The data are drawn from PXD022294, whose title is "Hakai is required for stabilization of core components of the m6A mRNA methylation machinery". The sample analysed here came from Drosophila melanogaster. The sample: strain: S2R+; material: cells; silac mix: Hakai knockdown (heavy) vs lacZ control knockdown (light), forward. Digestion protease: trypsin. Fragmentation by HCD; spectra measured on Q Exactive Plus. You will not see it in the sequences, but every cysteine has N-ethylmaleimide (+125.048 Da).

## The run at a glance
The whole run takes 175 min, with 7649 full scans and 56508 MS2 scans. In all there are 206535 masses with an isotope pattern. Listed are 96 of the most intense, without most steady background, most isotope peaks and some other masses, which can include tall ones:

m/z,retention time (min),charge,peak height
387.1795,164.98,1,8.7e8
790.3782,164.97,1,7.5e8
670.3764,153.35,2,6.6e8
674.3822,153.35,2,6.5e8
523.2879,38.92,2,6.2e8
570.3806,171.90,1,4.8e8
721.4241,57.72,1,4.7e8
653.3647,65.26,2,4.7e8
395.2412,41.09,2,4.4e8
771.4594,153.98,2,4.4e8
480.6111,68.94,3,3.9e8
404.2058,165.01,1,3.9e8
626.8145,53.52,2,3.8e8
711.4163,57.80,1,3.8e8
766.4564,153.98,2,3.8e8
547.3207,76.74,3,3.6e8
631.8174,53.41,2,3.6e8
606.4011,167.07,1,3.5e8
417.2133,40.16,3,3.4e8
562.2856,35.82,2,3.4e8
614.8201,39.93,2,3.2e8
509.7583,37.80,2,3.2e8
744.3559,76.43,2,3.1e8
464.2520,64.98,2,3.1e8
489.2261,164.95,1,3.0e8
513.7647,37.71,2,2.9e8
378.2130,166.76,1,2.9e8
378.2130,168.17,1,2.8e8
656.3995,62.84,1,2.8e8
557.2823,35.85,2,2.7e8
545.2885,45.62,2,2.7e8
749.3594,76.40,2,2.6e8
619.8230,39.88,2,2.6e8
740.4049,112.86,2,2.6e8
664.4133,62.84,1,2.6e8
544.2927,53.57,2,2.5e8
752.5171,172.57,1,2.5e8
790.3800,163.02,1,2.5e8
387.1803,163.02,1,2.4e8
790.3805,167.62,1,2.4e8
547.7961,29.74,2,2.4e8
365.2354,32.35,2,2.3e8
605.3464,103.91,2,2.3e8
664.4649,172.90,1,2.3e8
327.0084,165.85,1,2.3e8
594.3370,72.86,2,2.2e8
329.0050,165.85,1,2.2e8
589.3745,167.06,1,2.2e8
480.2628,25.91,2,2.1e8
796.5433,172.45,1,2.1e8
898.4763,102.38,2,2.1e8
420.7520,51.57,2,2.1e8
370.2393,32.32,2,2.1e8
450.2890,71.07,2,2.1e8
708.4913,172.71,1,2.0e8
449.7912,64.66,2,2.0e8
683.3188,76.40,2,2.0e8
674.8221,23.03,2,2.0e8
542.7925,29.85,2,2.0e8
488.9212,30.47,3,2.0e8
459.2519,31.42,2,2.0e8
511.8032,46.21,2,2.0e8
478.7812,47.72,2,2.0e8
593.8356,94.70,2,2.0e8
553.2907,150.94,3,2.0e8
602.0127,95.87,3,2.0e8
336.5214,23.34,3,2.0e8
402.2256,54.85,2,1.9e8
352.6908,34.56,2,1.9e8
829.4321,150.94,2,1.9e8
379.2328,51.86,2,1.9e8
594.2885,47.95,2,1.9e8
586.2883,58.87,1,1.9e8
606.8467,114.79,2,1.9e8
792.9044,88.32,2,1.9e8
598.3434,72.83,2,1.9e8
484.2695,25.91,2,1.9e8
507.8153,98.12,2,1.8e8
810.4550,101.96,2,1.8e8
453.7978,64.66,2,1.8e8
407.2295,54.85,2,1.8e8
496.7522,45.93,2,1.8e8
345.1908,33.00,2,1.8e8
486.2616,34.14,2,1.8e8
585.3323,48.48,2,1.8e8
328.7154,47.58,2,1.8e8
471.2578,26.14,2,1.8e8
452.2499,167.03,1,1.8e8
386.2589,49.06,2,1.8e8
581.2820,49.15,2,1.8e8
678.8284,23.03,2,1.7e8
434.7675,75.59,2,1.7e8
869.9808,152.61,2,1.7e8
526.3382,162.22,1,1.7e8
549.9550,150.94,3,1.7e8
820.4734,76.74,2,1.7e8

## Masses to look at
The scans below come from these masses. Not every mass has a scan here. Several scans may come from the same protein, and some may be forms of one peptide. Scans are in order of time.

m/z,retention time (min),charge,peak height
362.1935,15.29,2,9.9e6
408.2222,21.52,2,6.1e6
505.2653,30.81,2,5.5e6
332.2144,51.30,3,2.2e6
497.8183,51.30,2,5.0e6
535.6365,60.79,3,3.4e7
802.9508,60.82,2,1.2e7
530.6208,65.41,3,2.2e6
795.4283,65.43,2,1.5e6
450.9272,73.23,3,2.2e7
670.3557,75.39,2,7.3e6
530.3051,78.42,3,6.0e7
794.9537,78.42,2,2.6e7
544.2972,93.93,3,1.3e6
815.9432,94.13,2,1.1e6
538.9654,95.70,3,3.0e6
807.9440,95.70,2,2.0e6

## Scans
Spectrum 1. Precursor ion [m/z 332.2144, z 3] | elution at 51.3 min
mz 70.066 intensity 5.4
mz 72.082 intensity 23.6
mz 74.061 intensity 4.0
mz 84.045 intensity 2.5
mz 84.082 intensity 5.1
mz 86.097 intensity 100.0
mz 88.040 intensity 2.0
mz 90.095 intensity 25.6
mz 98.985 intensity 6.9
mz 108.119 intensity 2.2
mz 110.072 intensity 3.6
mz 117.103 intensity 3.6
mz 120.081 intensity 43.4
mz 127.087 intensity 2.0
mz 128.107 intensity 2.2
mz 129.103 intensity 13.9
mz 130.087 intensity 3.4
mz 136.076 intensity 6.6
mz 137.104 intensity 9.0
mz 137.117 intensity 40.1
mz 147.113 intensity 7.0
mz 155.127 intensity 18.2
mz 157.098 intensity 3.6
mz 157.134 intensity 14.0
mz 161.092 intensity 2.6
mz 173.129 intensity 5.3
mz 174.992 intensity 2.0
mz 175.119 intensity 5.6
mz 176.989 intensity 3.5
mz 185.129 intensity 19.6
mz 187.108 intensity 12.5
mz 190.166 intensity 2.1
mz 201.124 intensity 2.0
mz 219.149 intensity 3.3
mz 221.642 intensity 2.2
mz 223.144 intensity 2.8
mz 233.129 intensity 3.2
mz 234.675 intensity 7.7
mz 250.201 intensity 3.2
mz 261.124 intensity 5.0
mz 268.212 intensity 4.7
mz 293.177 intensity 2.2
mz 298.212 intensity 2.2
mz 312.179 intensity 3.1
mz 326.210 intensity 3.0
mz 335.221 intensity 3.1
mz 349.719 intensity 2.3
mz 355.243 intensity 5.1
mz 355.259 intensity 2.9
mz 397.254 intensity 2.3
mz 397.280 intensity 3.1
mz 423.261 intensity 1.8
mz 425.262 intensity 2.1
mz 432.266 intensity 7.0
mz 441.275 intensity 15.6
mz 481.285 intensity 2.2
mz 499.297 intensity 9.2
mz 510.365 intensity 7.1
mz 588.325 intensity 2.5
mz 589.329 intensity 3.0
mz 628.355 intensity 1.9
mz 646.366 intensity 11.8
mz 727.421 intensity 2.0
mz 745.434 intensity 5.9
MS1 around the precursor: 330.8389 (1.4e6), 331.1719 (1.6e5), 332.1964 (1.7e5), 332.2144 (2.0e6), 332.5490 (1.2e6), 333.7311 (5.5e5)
Proposed sequence: IK(+8.01)VFGSSIK(+8.01)
Assignment confidence: confident, 99%
Protein: T-complex protein 1 subunit beta (CCT2, Q9W392)
Explained peaks: immonium L/I = 86.097, immonium F = 120.081, y1-H2O+ = 137.117, immonium V = 72.082, y1+ = 155.127, y8++ = 441.275, y6+ = 646.366, y5+ = 499.297, y8-H2O++ = 432.266, y7+ = 745.434, int(SI-CO) = 173.129, y3+ = 355.243, y2+ = 268.212, b2+ = 250.201, p-H2O+++ = 326.210, y5-H2O+ = 481.285, y4++ = 221.642, int(SI) = 201.124, b7+ = 727.421, y6-H2O+ = 628.355

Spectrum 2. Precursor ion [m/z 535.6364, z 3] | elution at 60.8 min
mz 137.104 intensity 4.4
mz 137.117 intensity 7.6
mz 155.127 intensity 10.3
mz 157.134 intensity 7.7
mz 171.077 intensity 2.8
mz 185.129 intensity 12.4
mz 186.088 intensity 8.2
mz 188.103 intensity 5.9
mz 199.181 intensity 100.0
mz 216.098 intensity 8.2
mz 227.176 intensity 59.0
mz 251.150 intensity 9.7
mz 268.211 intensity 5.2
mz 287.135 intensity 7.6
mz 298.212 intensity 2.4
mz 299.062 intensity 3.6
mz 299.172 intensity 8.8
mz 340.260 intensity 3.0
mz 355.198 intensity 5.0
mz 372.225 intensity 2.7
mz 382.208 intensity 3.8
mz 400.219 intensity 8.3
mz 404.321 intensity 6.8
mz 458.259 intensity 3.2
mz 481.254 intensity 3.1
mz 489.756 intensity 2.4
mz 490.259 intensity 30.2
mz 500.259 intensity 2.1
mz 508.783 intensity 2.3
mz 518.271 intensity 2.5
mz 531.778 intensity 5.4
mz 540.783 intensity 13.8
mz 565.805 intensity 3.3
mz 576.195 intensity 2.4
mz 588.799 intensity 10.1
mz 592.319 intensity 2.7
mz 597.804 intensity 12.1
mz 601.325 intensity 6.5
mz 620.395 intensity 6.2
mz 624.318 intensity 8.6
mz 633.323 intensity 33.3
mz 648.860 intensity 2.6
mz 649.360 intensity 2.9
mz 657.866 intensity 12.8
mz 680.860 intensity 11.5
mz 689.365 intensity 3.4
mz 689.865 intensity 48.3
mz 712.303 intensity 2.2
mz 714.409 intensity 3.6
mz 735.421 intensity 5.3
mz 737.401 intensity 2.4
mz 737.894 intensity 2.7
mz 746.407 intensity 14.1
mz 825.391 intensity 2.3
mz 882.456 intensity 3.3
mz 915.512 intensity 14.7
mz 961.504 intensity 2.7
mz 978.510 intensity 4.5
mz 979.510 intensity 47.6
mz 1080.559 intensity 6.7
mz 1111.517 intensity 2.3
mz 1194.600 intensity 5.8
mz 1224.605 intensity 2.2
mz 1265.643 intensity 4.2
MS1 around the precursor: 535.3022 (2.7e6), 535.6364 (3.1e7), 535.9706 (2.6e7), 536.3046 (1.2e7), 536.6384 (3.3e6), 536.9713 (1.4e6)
Proposed sequence: ILIANTPM(+15.99)DTDK(+8.01)IK(+8.01)
Assignment confidence: confident, 99%
Protein: T-complex protein 1 subunit beta (CCT2, Q9W392)
Explained peaks: a2+ = 199.181, b2+ = 227.176, y12++ = 689.865, y8+ = 979.510, y11++ = 633.323, y8++ = 490.259, y8-CH4SO+ = 915.512, y13++ = 746.407, y9++ = 540.783, y12-CH4SO++ = 657.866, int(IA) = 185.129, y10++ = 597.804, y12-H2O++ = 680.860, y1+ = 155.127, y10-H2O++ = 588.799, int(IAN) = 299.172, y11-H2O++ = 624.318, int(IANT) = 400.219, int(AN) = 186.088, int(NT) = 216.098, int(IA-CO) = 157.134, int(ANT) = 287.135, y1-H2O+ = 137.117, y3+ = 404.321, y9+ = 1080.559, y11-CH4SO++ = 601.325, y5+ = 620.395, int(NT-CO) = 188.103, y10+ = 1194.600, y9-H2O++ = 531.778, y6+ = 735.421, y2+ = 268.211, y11+ = 1265.643, y13-CH4SO++ = 714.409, y7+ = 882.456, y10-CH4SO++ = 565.805, y8-CH4SO++ = 458.259, y8-H2O++ = 481.254, b3+ = 340.260, y8-H2O+ = 961.504, y13-NH3++ = 737.894, int(LIA) = 298.212, int(PM(+15.99)DTD) = 576.195, y13-H2O++ = 737.401, y9-CH4SO++ = 508.783, int(PM(+15.99)DTDK(+8.01)) = 712.303

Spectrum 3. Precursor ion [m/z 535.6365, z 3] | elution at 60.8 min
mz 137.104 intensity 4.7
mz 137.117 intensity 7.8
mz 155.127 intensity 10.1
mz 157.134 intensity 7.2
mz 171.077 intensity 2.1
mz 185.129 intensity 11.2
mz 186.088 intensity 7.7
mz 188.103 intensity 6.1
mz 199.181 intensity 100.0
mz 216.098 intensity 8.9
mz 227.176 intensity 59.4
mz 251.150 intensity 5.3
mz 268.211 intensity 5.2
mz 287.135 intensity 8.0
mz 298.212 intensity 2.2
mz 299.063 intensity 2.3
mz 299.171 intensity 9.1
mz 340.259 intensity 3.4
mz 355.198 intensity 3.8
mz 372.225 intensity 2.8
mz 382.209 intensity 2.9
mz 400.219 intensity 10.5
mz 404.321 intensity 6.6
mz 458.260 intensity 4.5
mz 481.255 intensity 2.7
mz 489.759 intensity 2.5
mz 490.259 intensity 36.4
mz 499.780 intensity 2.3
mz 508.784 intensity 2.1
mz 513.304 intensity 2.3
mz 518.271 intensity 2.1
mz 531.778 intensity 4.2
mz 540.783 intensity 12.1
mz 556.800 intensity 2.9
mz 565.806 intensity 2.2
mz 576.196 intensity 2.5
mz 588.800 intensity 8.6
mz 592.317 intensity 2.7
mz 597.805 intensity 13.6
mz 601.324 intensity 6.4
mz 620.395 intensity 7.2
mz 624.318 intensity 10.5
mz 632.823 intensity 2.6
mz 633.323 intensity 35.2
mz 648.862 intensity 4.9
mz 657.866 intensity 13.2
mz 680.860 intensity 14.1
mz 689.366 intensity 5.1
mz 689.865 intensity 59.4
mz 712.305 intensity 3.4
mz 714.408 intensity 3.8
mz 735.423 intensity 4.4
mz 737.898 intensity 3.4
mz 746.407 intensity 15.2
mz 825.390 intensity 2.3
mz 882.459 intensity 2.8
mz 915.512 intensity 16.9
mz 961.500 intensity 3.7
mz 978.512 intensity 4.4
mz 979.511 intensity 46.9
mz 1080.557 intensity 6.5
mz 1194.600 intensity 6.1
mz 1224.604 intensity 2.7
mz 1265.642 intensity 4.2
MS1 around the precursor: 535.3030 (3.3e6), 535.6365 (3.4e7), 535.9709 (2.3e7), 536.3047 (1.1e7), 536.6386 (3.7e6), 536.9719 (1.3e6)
The same precursor as scan 2 and at about the same time. Recurring here: scan 2's y9+, y9++, y10+, y10++, y11+, y11++, y12++ and y13++.
Proposed sequence: ILIANTPM(+15.99)DTDK(+8.01)IK(+8.01)
Assignment confidence: confident, 99%
Protein: T-complex protein 1 subunit beta (CCT2, Q9W392)
Explained peaks: a2+ = 199.181, b2+ = 227.176, y12++ = 689.865, y8+ = 979.511, y8++ = 490.259, y11++ = 633.323, y8-CH4SO+ = 915.512, y13++ = 746.407, y12-H2O++ = 680.860, y10++ = 597.805, y12-CH4SO++ = 657.866, y9++ = 540.783, int(IA) = 185.129, int(IANT) = 400.219, y11-H2O++ = 624.318, y1+ = 155.127, int(IAN) = 299.171, int(NT) = 216.098, y10-H2O++ = 588.800, int(ANT) = 287.135, y1-H2O+ = 137.117, int(AN) = 186.088, int(IA-CO) = 157.134, y5+ = 620.395, y3+ = 404.321, y9+ = 1080.557, y11-CH4SO++ = 601.324, int(NT-CO) = 188.103, y10+ = 1194.600, y2+ = 268.211, y8-CH4SO++ = 458.260, y6+ = 735.423, y9-H2O++ = 531.778, y11+ = 1265.642, y13-CH4SO++ = 714.408, y8-H2O+ = 961.500, b3+ = 340.259, int(PM(+15.99)DTDK(+8.01)) = 712.305, y13-NH3++ = 737.898, y7+ = 882.459, y8-H2O++ = 481.255, int(PM(+15.99)DTD) = 576.196, int(LIA) = 298.212, y10-CH4SO++ = 565.806, y9-CH4SO++ = 508.784

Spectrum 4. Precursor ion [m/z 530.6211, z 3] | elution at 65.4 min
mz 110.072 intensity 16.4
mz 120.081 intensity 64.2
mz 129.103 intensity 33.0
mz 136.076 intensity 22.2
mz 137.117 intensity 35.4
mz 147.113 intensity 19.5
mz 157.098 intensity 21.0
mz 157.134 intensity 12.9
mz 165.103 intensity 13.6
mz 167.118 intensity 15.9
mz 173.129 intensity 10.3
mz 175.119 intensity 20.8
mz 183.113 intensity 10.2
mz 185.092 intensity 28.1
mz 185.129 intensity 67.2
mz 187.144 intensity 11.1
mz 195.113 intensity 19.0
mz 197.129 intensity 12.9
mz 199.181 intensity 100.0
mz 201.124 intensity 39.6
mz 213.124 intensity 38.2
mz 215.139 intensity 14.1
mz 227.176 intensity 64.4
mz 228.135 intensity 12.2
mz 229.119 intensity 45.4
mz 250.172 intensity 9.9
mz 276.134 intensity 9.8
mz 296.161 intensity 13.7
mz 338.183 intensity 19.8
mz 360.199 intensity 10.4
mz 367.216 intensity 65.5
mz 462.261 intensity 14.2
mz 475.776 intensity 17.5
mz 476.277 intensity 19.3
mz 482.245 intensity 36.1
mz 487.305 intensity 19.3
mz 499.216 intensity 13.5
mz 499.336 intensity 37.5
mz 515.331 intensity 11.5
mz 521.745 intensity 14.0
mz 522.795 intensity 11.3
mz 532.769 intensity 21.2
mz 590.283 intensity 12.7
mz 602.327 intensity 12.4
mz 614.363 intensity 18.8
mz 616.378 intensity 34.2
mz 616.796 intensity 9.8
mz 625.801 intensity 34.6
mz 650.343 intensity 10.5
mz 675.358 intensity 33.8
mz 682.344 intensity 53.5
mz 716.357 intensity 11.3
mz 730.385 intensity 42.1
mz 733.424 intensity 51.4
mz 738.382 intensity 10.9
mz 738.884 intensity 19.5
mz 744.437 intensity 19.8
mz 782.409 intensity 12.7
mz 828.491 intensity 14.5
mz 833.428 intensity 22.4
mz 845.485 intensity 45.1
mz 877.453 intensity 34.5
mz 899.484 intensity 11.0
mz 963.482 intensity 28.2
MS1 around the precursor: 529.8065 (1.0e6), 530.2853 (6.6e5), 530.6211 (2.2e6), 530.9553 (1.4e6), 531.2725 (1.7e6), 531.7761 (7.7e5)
Relative to scan 2, this peptide measures about 15.05 Da lighter. The peaks in common include scan 2's b2+. Shifted by that mass, divided by the ion's charge: scan 2's y10++ to 590.283, y11++ to 625.801, y12++ to 682.344, y13++ to 738.884.
Proposed sequence: ILIAN(+0.98)TPM(+15.99)DTDKIK
Assignment confidence: confident, 99%
Protein: T-complex protein 1 subunit beta (CCT2, Q9W392)
Explained peaks: a2+ = 199.181, b2+ = 227.176, y12++ = 682.344, y8++ = 482.245, y11++ = 625.801, y1-H2O+ = 129.103, y8+ = 963.482, y9++ = 532.769, y1+ = 147.113, y13++ = 738.884, y10++ = 590.283, y8-CH4SO+ = 899.484, y12-CH4SO++ = 650.343, y6++ = 360.199, y11-H2O++ = 616.796

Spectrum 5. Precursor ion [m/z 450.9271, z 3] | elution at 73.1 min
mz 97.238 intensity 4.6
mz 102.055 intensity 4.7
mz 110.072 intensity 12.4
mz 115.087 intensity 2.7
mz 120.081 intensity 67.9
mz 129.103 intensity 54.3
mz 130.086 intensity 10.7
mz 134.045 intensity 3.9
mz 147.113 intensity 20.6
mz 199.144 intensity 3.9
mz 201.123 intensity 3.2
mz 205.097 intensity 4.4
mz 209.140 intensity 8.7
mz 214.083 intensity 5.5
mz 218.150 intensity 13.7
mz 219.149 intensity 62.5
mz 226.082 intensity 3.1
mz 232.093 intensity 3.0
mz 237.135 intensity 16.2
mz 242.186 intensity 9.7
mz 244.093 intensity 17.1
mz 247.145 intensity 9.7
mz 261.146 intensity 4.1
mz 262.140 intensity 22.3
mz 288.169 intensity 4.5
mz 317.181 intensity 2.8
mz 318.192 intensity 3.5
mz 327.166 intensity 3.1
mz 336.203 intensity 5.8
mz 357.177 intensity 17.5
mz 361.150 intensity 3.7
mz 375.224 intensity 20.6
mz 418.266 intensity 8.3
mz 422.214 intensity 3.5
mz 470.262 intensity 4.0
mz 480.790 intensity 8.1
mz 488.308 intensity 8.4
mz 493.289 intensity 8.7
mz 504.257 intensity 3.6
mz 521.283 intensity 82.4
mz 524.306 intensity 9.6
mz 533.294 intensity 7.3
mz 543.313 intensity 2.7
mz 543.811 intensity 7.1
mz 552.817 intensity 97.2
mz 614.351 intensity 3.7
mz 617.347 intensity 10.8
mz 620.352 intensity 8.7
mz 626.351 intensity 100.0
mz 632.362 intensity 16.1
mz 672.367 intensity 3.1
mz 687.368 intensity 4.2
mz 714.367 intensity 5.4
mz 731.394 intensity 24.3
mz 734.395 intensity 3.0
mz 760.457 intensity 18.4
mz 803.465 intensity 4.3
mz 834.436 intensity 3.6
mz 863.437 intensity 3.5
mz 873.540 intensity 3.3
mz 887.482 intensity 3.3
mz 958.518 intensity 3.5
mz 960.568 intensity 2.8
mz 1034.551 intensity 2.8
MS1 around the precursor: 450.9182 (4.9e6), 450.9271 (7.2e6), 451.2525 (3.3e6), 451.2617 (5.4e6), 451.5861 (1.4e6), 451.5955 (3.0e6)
Proposed sequence: VFGSSIKVDSLAK
Assignment confidence: confident, 99%
Protein: T-complex protein 1 subunit beta (CCT2, Q9W392)
Explained peaks: y12++ = 626.351, y11++ = 552.817, immonium F = 120.081, a2+ = 219.149, y1-H2O+ = 129.103, y1+ = 147.113, y7+ = 760.457, y6+ = 632.362, y2+ = 218.150, y12-H2O++ = 617.347, y1-NH3+ = 130.086, int(IK) = 242.186, b2+ = 247.145, y10++ = 524.306, y4+ = 418.266, y9++ = 480.790, y5+ = 533.294, y11-H2O++ = 543.811, int(GSS-H2O) = 214.083, int(FG) = 205.097, y6-H2O+ = 614.351, y8+ = 873.540, y2-NH3+ = 201.123, int(GSS) = 232.093, y9+ = 960.568
Probable second peptide in the scan: HVVNAVNEILKD (3+), giving y1+ = 134.045, b2+ = 237.135, y2+ = 262.140, b3+ = 336.203, y3+ = 375.224, y4+ = 488.308, b5+ = 521.283, b6+ = 620.352, y6+ = 731.394, b7+ = 734.395, b8+ = 863.437

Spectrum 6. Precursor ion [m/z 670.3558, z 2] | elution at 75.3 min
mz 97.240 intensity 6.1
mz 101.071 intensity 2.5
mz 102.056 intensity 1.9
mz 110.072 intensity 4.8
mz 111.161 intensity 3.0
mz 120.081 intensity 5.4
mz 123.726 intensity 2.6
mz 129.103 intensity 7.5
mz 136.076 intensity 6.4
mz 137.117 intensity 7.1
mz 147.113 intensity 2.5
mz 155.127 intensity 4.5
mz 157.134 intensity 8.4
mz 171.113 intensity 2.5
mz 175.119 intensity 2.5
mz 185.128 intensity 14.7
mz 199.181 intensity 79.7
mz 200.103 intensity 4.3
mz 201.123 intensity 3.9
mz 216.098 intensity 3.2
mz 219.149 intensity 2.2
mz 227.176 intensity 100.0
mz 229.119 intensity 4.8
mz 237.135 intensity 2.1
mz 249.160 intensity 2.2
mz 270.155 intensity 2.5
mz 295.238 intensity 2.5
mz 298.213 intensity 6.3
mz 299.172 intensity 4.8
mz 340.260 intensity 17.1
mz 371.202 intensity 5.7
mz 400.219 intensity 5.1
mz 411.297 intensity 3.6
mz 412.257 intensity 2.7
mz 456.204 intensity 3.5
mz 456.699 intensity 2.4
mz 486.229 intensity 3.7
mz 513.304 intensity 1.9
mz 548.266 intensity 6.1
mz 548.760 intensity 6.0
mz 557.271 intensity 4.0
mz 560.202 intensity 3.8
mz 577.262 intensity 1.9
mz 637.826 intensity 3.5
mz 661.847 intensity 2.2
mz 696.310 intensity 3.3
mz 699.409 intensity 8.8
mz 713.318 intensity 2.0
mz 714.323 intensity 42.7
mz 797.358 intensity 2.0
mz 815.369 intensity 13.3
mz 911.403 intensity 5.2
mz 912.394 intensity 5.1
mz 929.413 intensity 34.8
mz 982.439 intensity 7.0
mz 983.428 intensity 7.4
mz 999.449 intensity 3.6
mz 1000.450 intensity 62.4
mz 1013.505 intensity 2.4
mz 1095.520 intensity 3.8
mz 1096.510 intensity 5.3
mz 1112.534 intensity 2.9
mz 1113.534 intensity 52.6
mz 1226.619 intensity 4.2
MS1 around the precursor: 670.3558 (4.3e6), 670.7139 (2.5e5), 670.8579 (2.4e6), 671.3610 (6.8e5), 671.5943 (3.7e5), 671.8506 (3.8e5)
Compared with scan 2, the neutral mass is about 265.19 Da lighter. The peaks in common include scan 2's b2+, b3+ and y1+. Moved by the same mass, divided by the ion's charge: that scan's y8+ to 714.323 (y6+ here), y9+ to 815.369 (y7+ here), y10+ to 929.413 (y8+ here), y11+ to 1000.450 (y9+ here), y12++ to 557.271 (y10++ here).
Proposed sequence: ILIANTPMDTDK(+8.01)
Assignment confidence: confident, 99%
Protein: T-complex protein 1 subunit beta (CCT2, Q9W392)
Explained peaks: b2+ = 227.176, a2+ = 199.181, y9+ = 1000.450, y10+ = 1113.534, y6+ = 714.323, y8+ = 929.413, b3+ = 340.260, int(IA) = 185.128, y7+ = 815.369, int(IA-CO) = 157.134, y9-NH3+ = 983.428, y1-H2O+ = 137.117, y9-H2O+ = 982.439, int(LIA) = 298.213, y10-H2O++ = 548.266, y10-NH3++ = 548.760, y3+ = 371.202, y10-NH3+ = 1096.510, y8-H2O+ = 911.403, int(IANT) = 400.219, y8-NH3+ = 912.394, int(IAN) = 299.172, y1+ = 155.127, y11+ = 1226.619, y10++ = 557.271, y10-H2O+ = 1095.520, int(PMDTD) = 560.202, y4+ = 486.229, b4+ = 411.297, y8-H2O++ = 456.204, y6-H2O+ = 696.310, int(NT) = 216.098, int(LIAN) = 412.257, y2+ = 270.155, y8-NH3++ = 456.699, p-NH3++ = 661.847, y7-H2O+ = 797.358

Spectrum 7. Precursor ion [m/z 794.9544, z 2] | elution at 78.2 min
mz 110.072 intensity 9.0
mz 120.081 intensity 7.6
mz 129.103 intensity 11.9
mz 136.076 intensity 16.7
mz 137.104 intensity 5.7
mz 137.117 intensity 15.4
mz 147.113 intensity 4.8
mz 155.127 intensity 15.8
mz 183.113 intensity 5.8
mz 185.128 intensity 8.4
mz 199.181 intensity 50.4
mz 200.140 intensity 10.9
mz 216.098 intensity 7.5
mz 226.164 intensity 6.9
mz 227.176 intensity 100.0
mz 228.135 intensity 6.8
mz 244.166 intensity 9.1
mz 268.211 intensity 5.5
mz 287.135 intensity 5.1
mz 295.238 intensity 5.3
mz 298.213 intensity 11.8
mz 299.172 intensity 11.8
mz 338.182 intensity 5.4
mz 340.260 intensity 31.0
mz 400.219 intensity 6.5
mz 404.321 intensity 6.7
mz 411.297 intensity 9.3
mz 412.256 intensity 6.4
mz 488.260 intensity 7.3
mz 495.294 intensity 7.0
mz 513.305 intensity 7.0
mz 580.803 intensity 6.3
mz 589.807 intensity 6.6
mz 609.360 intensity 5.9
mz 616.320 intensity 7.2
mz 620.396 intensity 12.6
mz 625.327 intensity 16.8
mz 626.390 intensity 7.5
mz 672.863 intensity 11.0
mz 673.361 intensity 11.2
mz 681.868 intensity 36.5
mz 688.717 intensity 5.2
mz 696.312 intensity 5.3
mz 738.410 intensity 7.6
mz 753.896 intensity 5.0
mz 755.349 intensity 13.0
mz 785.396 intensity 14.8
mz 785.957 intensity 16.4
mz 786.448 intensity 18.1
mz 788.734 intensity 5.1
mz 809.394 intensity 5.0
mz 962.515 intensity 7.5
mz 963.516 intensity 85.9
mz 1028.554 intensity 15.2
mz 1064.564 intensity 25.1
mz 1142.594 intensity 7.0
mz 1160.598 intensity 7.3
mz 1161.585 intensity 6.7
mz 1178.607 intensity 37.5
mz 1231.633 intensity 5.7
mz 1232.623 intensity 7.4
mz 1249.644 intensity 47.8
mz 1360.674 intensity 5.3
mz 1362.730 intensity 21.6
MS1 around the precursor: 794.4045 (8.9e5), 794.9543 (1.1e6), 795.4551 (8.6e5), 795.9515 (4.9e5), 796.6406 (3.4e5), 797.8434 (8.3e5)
Compared with scan 2, this peptide measures about 15.99 Da lighter. Shared peaks include scan 2's b2+, b3+, y1+, y2+, y3+ and y5+. Moved by the same mass, divided by the ion's charge: that scan's y8+ to 963.516, y9+ to 1064.564, y10+ to 1178.607, y10++ to 589.807, y11+ to 1249.644.
Proposed sequence: ILIANTPMDTDK(+8.01)IK(+8.01)
Assignment confidence: confident, 99%
Protein: T-complex protein 1 subunit beta (CCT2, Q9W392)
Explained peaks: b2+ = 227.176, y8+ = 963.516, a2+ = 199.181, y11+ = 1249.644, y10+ = 1178.607, y12++ = 681.868, b3+ = 340.260, y9+ = 1064.564, y12+ = 1362.730, y11++ = 625.327, y1+ = 155.127, y1-H2O+ = 137.117, y5+ = 620.396, int(LIA) = 298.213, int(IAN) = 299.172, y12-NH3++ = 673.361, y12-H2O++ = 672.863, b4+ = 411.297, int(IA) = 185.128, y13++ = 738.410, b6+ = 626.390, int(NT) = 216.098, y11-NH3+ = 1232.623, y10-H2O+ = 1160.598, y11-H2O++ = 616.320, y3+ = 404.321, y10-NH3+ = 1161.585, y10++ = 589.807, int(IANT) = 400.219, int(LIAN) = 412.256, y10-H2O++ = 580.803, b6-NH3+ = 609.360, y11-H2O+ = 1231.633, y2+ = 268.211, int(PMDTDK(+8.01)) = 696.312, int(ANT) = 287.135

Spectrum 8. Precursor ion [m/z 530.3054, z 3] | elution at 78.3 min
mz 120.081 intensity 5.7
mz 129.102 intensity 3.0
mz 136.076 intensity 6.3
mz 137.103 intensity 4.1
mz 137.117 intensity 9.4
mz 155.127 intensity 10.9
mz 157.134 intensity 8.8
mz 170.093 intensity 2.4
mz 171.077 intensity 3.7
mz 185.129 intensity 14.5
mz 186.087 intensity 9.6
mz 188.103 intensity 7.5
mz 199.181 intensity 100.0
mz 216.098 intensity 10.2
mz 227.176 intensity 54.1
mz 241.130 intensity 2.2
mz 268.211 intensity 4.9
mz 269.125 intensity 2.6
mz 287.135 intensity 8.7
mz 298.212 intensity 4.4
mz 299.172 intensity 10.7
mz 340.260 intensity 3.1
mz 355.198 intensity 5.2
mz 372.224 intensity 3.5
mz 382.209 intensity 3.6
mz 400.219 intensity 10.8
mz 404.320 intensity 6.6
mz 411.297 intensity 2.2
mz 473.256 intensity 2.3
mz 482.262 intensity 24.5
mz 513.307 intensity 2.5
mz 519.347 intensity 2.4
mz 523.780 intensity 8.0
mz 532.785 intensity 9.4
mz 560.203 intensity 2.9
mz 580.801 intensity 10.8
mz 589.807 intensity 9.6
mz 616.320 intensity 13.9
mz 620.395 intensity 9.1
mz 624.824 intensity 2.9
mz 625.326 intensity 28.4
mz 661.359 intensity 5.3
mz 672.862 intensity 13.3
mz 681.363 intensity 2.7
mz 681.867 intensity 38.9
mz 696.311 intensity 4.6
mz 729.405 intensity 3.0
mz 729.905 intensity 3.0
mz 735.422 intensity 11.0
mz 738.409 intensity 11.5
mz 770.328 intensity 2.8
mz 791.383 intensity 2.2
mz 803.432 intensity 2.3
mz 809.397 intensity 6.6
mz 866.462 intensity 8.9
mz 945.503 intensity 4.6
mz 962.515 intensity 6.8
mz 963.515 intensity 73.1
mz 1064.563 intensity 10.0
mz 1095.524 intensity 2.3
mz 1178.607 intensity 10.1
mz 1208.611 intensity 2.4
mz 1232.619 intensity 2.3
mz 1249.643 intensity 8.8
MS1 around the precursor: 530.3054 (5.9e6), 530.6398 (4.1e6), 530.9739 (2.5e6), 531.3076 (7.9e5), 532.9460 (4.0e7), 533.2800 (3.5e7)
Same neutral mass as scan 7, in a different charge state and at about the same time. The peaks in common include that scan's y8+, y9+, y10+, y10++, y11+, y11++, y12++ and y13++.
Proposed sequence: ILIANTPMDTDK(+8.01)IK(+8.01)
Assignment confidence: confident, 99%
Protein: T-complex protein 1 subunit beta (CCT2, Q9W392)
Explained peaks: a2+ = 199.181, y8+ = 963.515, b2+ = 227.176, y12++ = 681.867, y11++ = 625.326, y8++ = 482.262, int(IA) = 185.129, y11-H2O++ = 616.320, y12-H2O++ = 672.862, y13++ = 738.409, y6+ = 735.422, y1+ = 155.127, int(IANT) = 400.219, y10-H2O++ = 580.801, int(IAN) = 299.172, int(NT) = 216.098, y10+ = 1178.607, y9+ = 1064.563, int(AN) = 186.087, y10++ = 589.807, y1-H2O+ = 137.117, y9++ = 532.785, y5+ = 620.395, y7+ = 866.462, int(IA-CO) = 157.134, y11+ = 1249.643, int(ANT) = 287.135, y9-H2O++ = 523.780, int(NT-CO) = 188.103, y3+ = 404.320, y2+ = 268.211, int(PMDTDK(+8.01)) = 696.311, y8-H2O+ = 945.503, int(LIA) = 298.212, b3+ = 340.260, y13-H2O++ isotope = 729.905, y13-H2O++ = 729.405, int(PMDTD) = 560.203, int(ANT-H2O) = 269.125, y4+ = 519.347, y11-NH3+ = 1232.619, y8-H2O++ = 473.256, b4+ = 411.297

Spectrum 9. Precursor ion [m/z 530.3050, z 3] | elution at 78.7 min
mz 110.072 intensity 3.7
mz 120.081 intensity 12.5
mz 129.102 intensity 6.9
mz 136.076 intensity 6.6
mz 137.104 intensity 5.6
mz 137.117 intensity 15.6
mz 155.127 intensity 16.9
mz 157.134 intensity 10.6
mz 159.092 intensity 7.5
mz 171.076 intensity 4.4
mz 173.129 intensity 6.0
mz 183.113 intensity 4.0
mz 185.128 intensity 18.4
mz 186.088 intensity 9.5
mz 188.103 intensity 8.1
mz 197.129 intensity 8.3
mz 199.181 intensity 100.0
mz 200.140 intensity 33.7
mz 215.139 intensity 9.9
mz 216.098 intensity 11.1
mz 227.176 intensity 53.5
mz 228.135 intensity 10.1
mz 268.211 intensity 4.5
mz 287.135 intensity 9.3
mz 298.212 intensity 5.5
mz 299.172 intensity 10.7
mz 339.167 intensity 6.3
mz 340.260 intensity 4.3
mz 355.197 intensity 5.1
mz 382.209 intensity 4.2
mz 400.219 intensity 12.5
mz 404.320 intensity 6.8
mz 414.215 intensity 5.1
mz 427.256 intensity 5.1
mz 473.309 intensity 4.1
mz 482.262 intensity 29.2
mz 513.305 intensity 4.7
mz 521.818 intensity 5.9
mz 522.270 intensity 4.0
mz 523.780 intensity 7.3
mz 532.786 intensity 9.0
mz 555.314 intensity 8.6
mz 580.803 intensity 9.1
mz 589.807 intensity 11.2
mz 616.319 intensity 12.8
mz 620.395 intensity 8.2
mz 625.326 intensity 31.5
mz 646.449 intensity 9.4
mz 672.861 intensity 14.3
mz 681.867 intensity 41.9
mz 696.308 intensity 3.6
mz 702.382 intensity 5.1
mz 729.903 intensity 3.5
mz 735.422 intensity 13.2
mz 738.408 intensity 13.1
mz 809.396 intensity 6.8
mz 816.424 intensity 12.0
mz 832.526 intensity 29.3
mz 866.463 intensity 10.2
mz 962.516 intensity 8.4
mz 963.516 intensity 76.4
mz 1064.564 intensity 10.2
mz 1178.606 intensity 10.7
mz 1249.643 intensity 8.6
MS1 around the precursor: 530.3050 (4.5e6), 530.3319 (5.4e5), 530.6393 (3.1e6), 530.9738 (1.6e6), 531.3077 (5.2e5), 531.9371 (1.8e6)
The same neutral mass as scan 7, in a different charge state and at about the same time. Recurring here: scan 7's y8+, y9+, y10+, y10++, y11+, y11++, y12++ and y13++.
Proposed sequence: ILIANTPMDTDK(+8.01)IK(+8.01)
Assignment confidence: confident, 99%
Protein: T-complex protein 1 subunit beta (CCT2, Q9W392)
Explained peaks: a2+ = 199.181, y8+ = 963.516, b2+ = 227.176, y12++ = 681.867, y11++ = 625.326, y8++ = 482.262, int(IA) = 185.128, y1+ = 155.127, y1-H2O+ = 137.117, y12-H2O++ = 672.861, y6+ = 735.422, y13++ = 738.408, y11-H2O++ = 616.319, int(IANT) = 400.219, y10++ = 589.807, int(NT) = 216.098, y10+ = 1178.606, int(IAN) = 299.172, int(IA-CO) = 157.134, y9+ = 1064.564, y7+ = 866.463, int(AN) = 186.088, int(ANT) = 287.135, y10-H2O++ = 580.803, y9++ = 532.786, y11+ = 1249.643, y5+ = 620.395, int(NT-CO) = 188.103, y9-H2O++ = 523.780, y3+ = 404.320, int(LIA) = 298.212, y2+ = 268.211, b3+ = 340.260, int(PMDTDK(+8.01)) = 696.308, y13-NH3++ = 729.903

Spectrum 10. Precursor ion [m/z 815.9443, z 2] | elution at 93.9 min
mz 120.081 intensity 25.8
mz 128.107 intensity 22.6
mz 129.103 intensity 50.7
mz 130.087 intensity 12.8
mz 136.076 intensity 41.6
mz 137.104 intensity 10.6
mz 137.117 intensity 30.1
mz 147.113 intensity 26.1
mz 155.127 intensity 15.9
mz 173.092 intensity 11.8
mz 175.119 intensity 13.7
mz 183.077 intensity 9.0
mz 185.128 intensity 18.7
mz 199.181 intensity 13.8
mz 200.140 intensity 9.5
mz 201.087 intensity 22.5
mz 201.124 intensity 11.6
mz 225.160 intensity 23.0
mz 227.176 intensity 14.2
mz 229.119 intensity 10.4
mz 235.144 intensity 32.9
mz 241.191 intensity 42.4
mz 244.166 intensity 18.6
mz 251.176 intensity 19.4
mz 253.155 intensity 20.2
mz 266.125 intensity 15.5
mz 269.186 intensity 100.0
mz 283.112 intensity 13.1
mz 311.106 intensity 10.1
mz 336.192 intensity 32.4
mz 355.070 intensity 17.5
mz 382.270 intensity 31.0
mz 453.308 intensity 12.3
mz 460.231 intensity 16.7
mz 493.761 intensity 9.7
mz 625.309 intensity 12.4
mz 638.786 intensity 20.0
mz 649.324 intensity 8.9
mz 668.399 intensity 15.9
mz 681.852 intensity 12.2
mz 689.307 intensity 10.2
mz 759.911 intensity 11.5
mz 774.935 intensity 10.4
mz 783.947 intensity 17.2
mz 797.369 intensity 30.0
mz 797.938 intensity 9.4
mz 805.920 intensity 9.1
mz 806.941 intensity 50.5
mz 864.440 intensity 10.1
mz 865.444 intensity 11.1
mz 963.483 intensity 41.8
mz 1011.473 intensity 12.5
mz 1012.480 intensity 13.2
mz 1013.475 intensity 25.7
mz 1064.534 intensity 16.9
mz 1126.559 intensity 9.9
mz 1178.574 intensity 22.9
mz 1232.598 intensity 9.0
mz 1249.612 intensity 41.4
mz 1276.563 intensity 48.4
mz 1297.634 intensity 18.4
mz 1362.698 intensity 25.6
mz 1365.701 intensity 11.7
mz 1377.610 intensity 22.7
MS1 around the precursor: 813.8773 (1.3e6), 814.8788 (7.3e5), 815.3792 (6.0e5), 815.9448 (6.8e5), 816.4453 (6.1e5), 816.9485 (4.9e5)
Proposed sequence: (+42.01)-ILIANTPM(+15.99)DTDKIK
Assignment confidence: unlikely, 35%
Protein: T-complex protein 1 subunit beta (CCT2, Q9W392), if the peptide is right
Explained peaks: b2+ = 269.186, y1-H2O+ = 129.103, p-H2O++ = 806.941, a2+ = 241.191, y8+ = 963.483, y11+ = 1249.612, b3+ = 382.270, y1+ = 147.113, y12+ = 1362.698, y10+ = 1178.574, a1+ = 128.107, b2-H2O+ = 251.176, p-CH4SO++ = 783.947, y9+ = 1064.534, b6+ = 668.399, y1-NH3+ = 130.087, y11++ = 625.309, b4+ = 453.308, y12++ = 681.852

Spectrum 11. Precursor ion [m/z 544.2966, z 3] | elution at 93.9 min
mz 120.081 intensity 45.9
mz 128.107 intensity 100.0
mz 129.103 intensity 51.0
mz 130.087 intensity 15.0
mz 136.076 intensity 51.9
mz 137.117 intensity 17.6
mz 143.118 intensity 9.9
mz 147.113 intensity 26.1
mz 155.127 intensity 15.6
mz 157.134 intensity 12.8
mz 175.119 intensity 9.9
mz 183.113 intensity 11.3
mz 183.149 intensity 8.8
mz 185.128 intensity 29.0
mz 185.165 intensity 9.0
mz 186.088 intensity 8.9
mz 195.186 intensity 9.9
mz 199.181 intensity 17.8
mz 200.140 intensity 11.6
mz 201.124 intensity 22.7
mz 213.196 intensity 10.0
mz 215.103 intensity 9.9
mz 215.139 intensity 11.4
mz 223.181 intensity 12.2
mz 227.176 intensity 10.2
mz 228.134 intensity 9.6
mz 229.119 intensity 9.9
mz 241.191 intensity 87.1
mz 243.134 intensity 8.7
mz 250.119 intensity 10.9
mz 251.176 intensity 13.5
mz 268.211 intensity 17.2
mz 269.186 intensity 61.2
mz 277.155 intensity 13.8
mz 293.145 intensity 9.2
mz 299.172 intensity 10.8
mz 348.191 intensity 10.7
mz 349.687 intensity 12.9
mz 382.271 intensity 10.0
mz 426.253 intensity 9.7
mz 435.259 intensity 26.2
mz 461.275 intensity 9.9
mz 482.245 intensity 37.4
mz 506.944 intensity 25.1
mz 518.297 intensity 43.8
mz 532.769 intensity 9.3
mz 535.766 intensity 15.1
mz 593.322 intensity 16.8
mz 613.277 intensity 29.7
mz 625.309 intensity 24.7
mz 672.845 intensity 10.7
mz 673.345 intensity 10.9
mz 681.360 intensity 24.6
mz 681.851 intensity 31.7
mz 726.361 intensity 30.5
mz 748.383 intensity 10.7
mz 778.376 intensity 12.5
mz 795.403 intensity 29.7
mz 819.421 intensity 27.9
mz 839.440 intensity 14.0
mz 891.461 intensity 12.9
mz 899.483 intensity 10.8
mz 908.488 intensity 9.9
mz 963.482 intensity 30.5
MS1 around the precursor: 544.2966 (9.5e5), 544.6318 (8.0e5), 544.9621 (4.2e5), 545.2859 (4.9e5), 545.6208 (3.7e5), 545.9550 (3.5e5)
Proposed sequence: (+42.01)-ILIANTPM(+15.99)DTDKIK
Assignment confidence: unlikely, 35%
Protein: T-complex protein 1 subunit beta (CCT2, Q9W392), if the peptide is right
Explained peaks: a1+ = 128.107, a2+ = 241.191, b2+ = 269.186, y1-H2O+ = 129.103, y8++ = 482.245, y12++ = 681.851, y8+ = 963.482, y1+ = 147.113, y11++ = 625.309, y1-NH3+ = 130.087, b2-H2O+ = 251.176, y12-H2O++ isotope = 673.345, y8-CH4SO+ = 899.483, int(IAN) = 299.172, y12-H2O++ = 672.845, b3+ = 382.271, y9++ = 532.769

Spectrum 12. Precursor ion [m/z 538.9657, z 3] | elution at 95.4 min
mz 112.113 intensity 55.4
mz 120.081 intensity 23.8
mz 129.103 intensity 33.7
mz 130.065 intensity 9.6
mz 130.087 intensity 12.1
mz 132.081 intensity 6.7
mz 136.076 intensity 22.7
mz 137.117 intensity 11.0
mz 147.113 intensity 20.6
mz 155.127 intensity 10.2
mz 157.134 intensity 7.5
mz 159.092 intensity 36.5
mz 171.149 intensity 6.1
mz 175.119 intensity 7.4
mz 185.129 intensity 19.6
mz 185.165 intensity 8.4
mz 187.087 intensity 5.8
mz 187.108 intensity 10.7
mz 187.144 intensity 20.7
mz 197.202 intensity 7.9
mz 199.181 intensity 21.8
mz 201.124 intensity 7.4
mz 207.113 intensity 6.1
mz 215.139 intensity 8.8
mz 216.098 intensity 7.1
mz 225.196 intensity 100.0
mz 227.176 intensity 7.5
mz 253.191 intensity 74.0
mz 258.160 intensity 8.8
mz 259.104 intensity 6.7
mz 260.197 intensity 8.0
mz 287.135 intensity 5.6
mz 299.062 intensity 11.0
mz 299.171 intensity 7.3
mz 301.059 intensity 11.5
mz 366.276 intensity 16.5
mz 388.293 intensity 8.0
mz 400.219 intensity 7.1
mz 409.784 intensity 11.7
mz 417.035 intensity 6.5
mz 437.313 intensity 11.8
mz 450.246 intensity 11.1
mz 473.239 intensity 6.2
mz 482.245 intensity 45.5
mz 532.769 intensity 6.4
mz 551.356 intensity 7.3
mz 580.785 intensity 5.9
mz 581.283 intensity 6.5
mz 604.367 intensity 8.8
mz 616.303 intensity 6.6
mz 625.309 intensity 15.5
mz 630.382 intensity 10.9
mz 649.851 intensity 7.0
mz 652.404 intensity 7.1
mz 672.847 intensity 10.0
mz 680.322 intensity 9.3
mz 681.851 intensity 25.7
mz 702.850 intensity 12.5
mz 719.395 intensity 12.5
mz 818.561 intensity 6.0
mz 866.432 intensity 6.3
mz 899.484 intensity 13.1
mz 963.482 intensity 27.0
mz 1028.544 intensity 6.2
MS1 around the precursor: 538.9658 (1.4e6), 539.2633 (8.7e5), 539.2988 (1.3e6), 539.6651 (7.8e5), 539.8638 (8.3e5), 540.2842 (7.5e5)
Relative to scan 4, this peptide measures about 25.03 Da heavier. The peaks in common include scan 4's y1+, y8+, y8++ and y9++.
Proposed sequence: (+26.02)-ILIANTPM(+15.99)DTDKIK
Assignment confidence: probable, 85%
Protein: T-complex protein 1 subunit beta (CCT2, Q9W392)
Explained peaks: a2+ = 225.196, b2+ = 253.191, a1+ = 112.113, y8++ = 482.245, y1-H2O+ = 129.103, y8+ = 963.482, y12++ = 681.851, int(LI-CO) = 199.181, y1+ = 147.113, int(IA) = 185.129, b3+ = 366.276, y11++ = 625.309, y8-CH4SO+ = 899.484, y6+ = 719.395, y1-NH3+ = 130.087, b4+ = 437.313, y8-CH4SO++ = 450.246, y12-H2O++ = 672.847, y5+ = 604.367, y3+ = 388.293, y2+ = 260.197, int(LI) = 227.176, int(IA-CO) = 157.134, b5+ = 551.356, int(IAN) = 299.171, int(IANT) = 400.219, int(NT) = 216.098, b6+ = 652.404, y12-CH4SO++ = 649.851, y11-H2O++ = 616.303, y10-NH3++ = 581.283, y9++ = 532.769, y7+ = 866.432, y8-H2O++ = 473.239, y10-H2O++ = 580.785, int(ANT) = 287.135

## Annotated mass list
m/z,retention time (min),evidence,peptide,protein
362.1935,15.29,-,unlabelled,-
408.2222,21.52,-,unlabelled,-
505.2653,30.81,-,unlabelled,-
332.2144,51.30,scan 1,IK(+8.01)VFGSSIK(+8.01),CCT2
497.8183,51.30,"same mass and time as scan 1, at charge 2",IK(+8.01)VFGSSIK(+8.01),CCT2
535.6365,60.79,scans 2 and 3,ILIANTPM(+15.99)DTDK(+8.01)IK(+8.01),CCT2
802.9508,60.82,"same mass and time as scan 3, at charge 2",ILIANTPM(+15.99)DTDK(+8.01)IK(+8.01),CCT2
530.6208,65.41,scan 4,ILIAN(+0.98)TPM(+15.99)DTDKIK,CCT2
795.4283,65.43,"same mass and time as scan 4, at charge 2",ILIAN(+0.98)TPM(+15.99)DTDKIK,CCT2
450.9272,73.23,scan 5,VFGSSIKVDSLAK,CCT2
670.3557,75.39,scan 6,ILIANTPMDTDK(+8.01),CCT2
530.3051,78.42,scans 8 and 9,ILIANTPMDTDK(+8.01)IK(+8.01),CCT2
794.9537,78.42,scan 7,ILIANTPMDTDK(+8.01)IK(+8.01),CCT2
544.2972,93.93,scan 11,(+42.01)-ILIANTPM(+15.99)DTDKIK (only a guess),"CCT2, if the peptide is right"
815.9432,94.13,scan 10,(+42.01)-ILIANTPM(+15.99)DTDKIK (only a guess),"CCT2, if the peptide is right"
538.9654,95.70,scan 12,(+26.02)-ILIANTPM(+15.99)DTDKIK,CCT2
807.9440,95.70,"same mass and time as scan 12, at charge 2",(+26.02)-ILIANTPM(+15.99)DTDKIK,CCT2

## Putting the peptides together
- Scans 1, 2, 3, 4, 5, 6, 7, 8, 9 and 12: 4 peptides of T-complex protein 1 subunit beta (CCT2, Q9W392). These scans cover residues 237-263 of its 535 residues. Scans 10 and 11 may belong here too.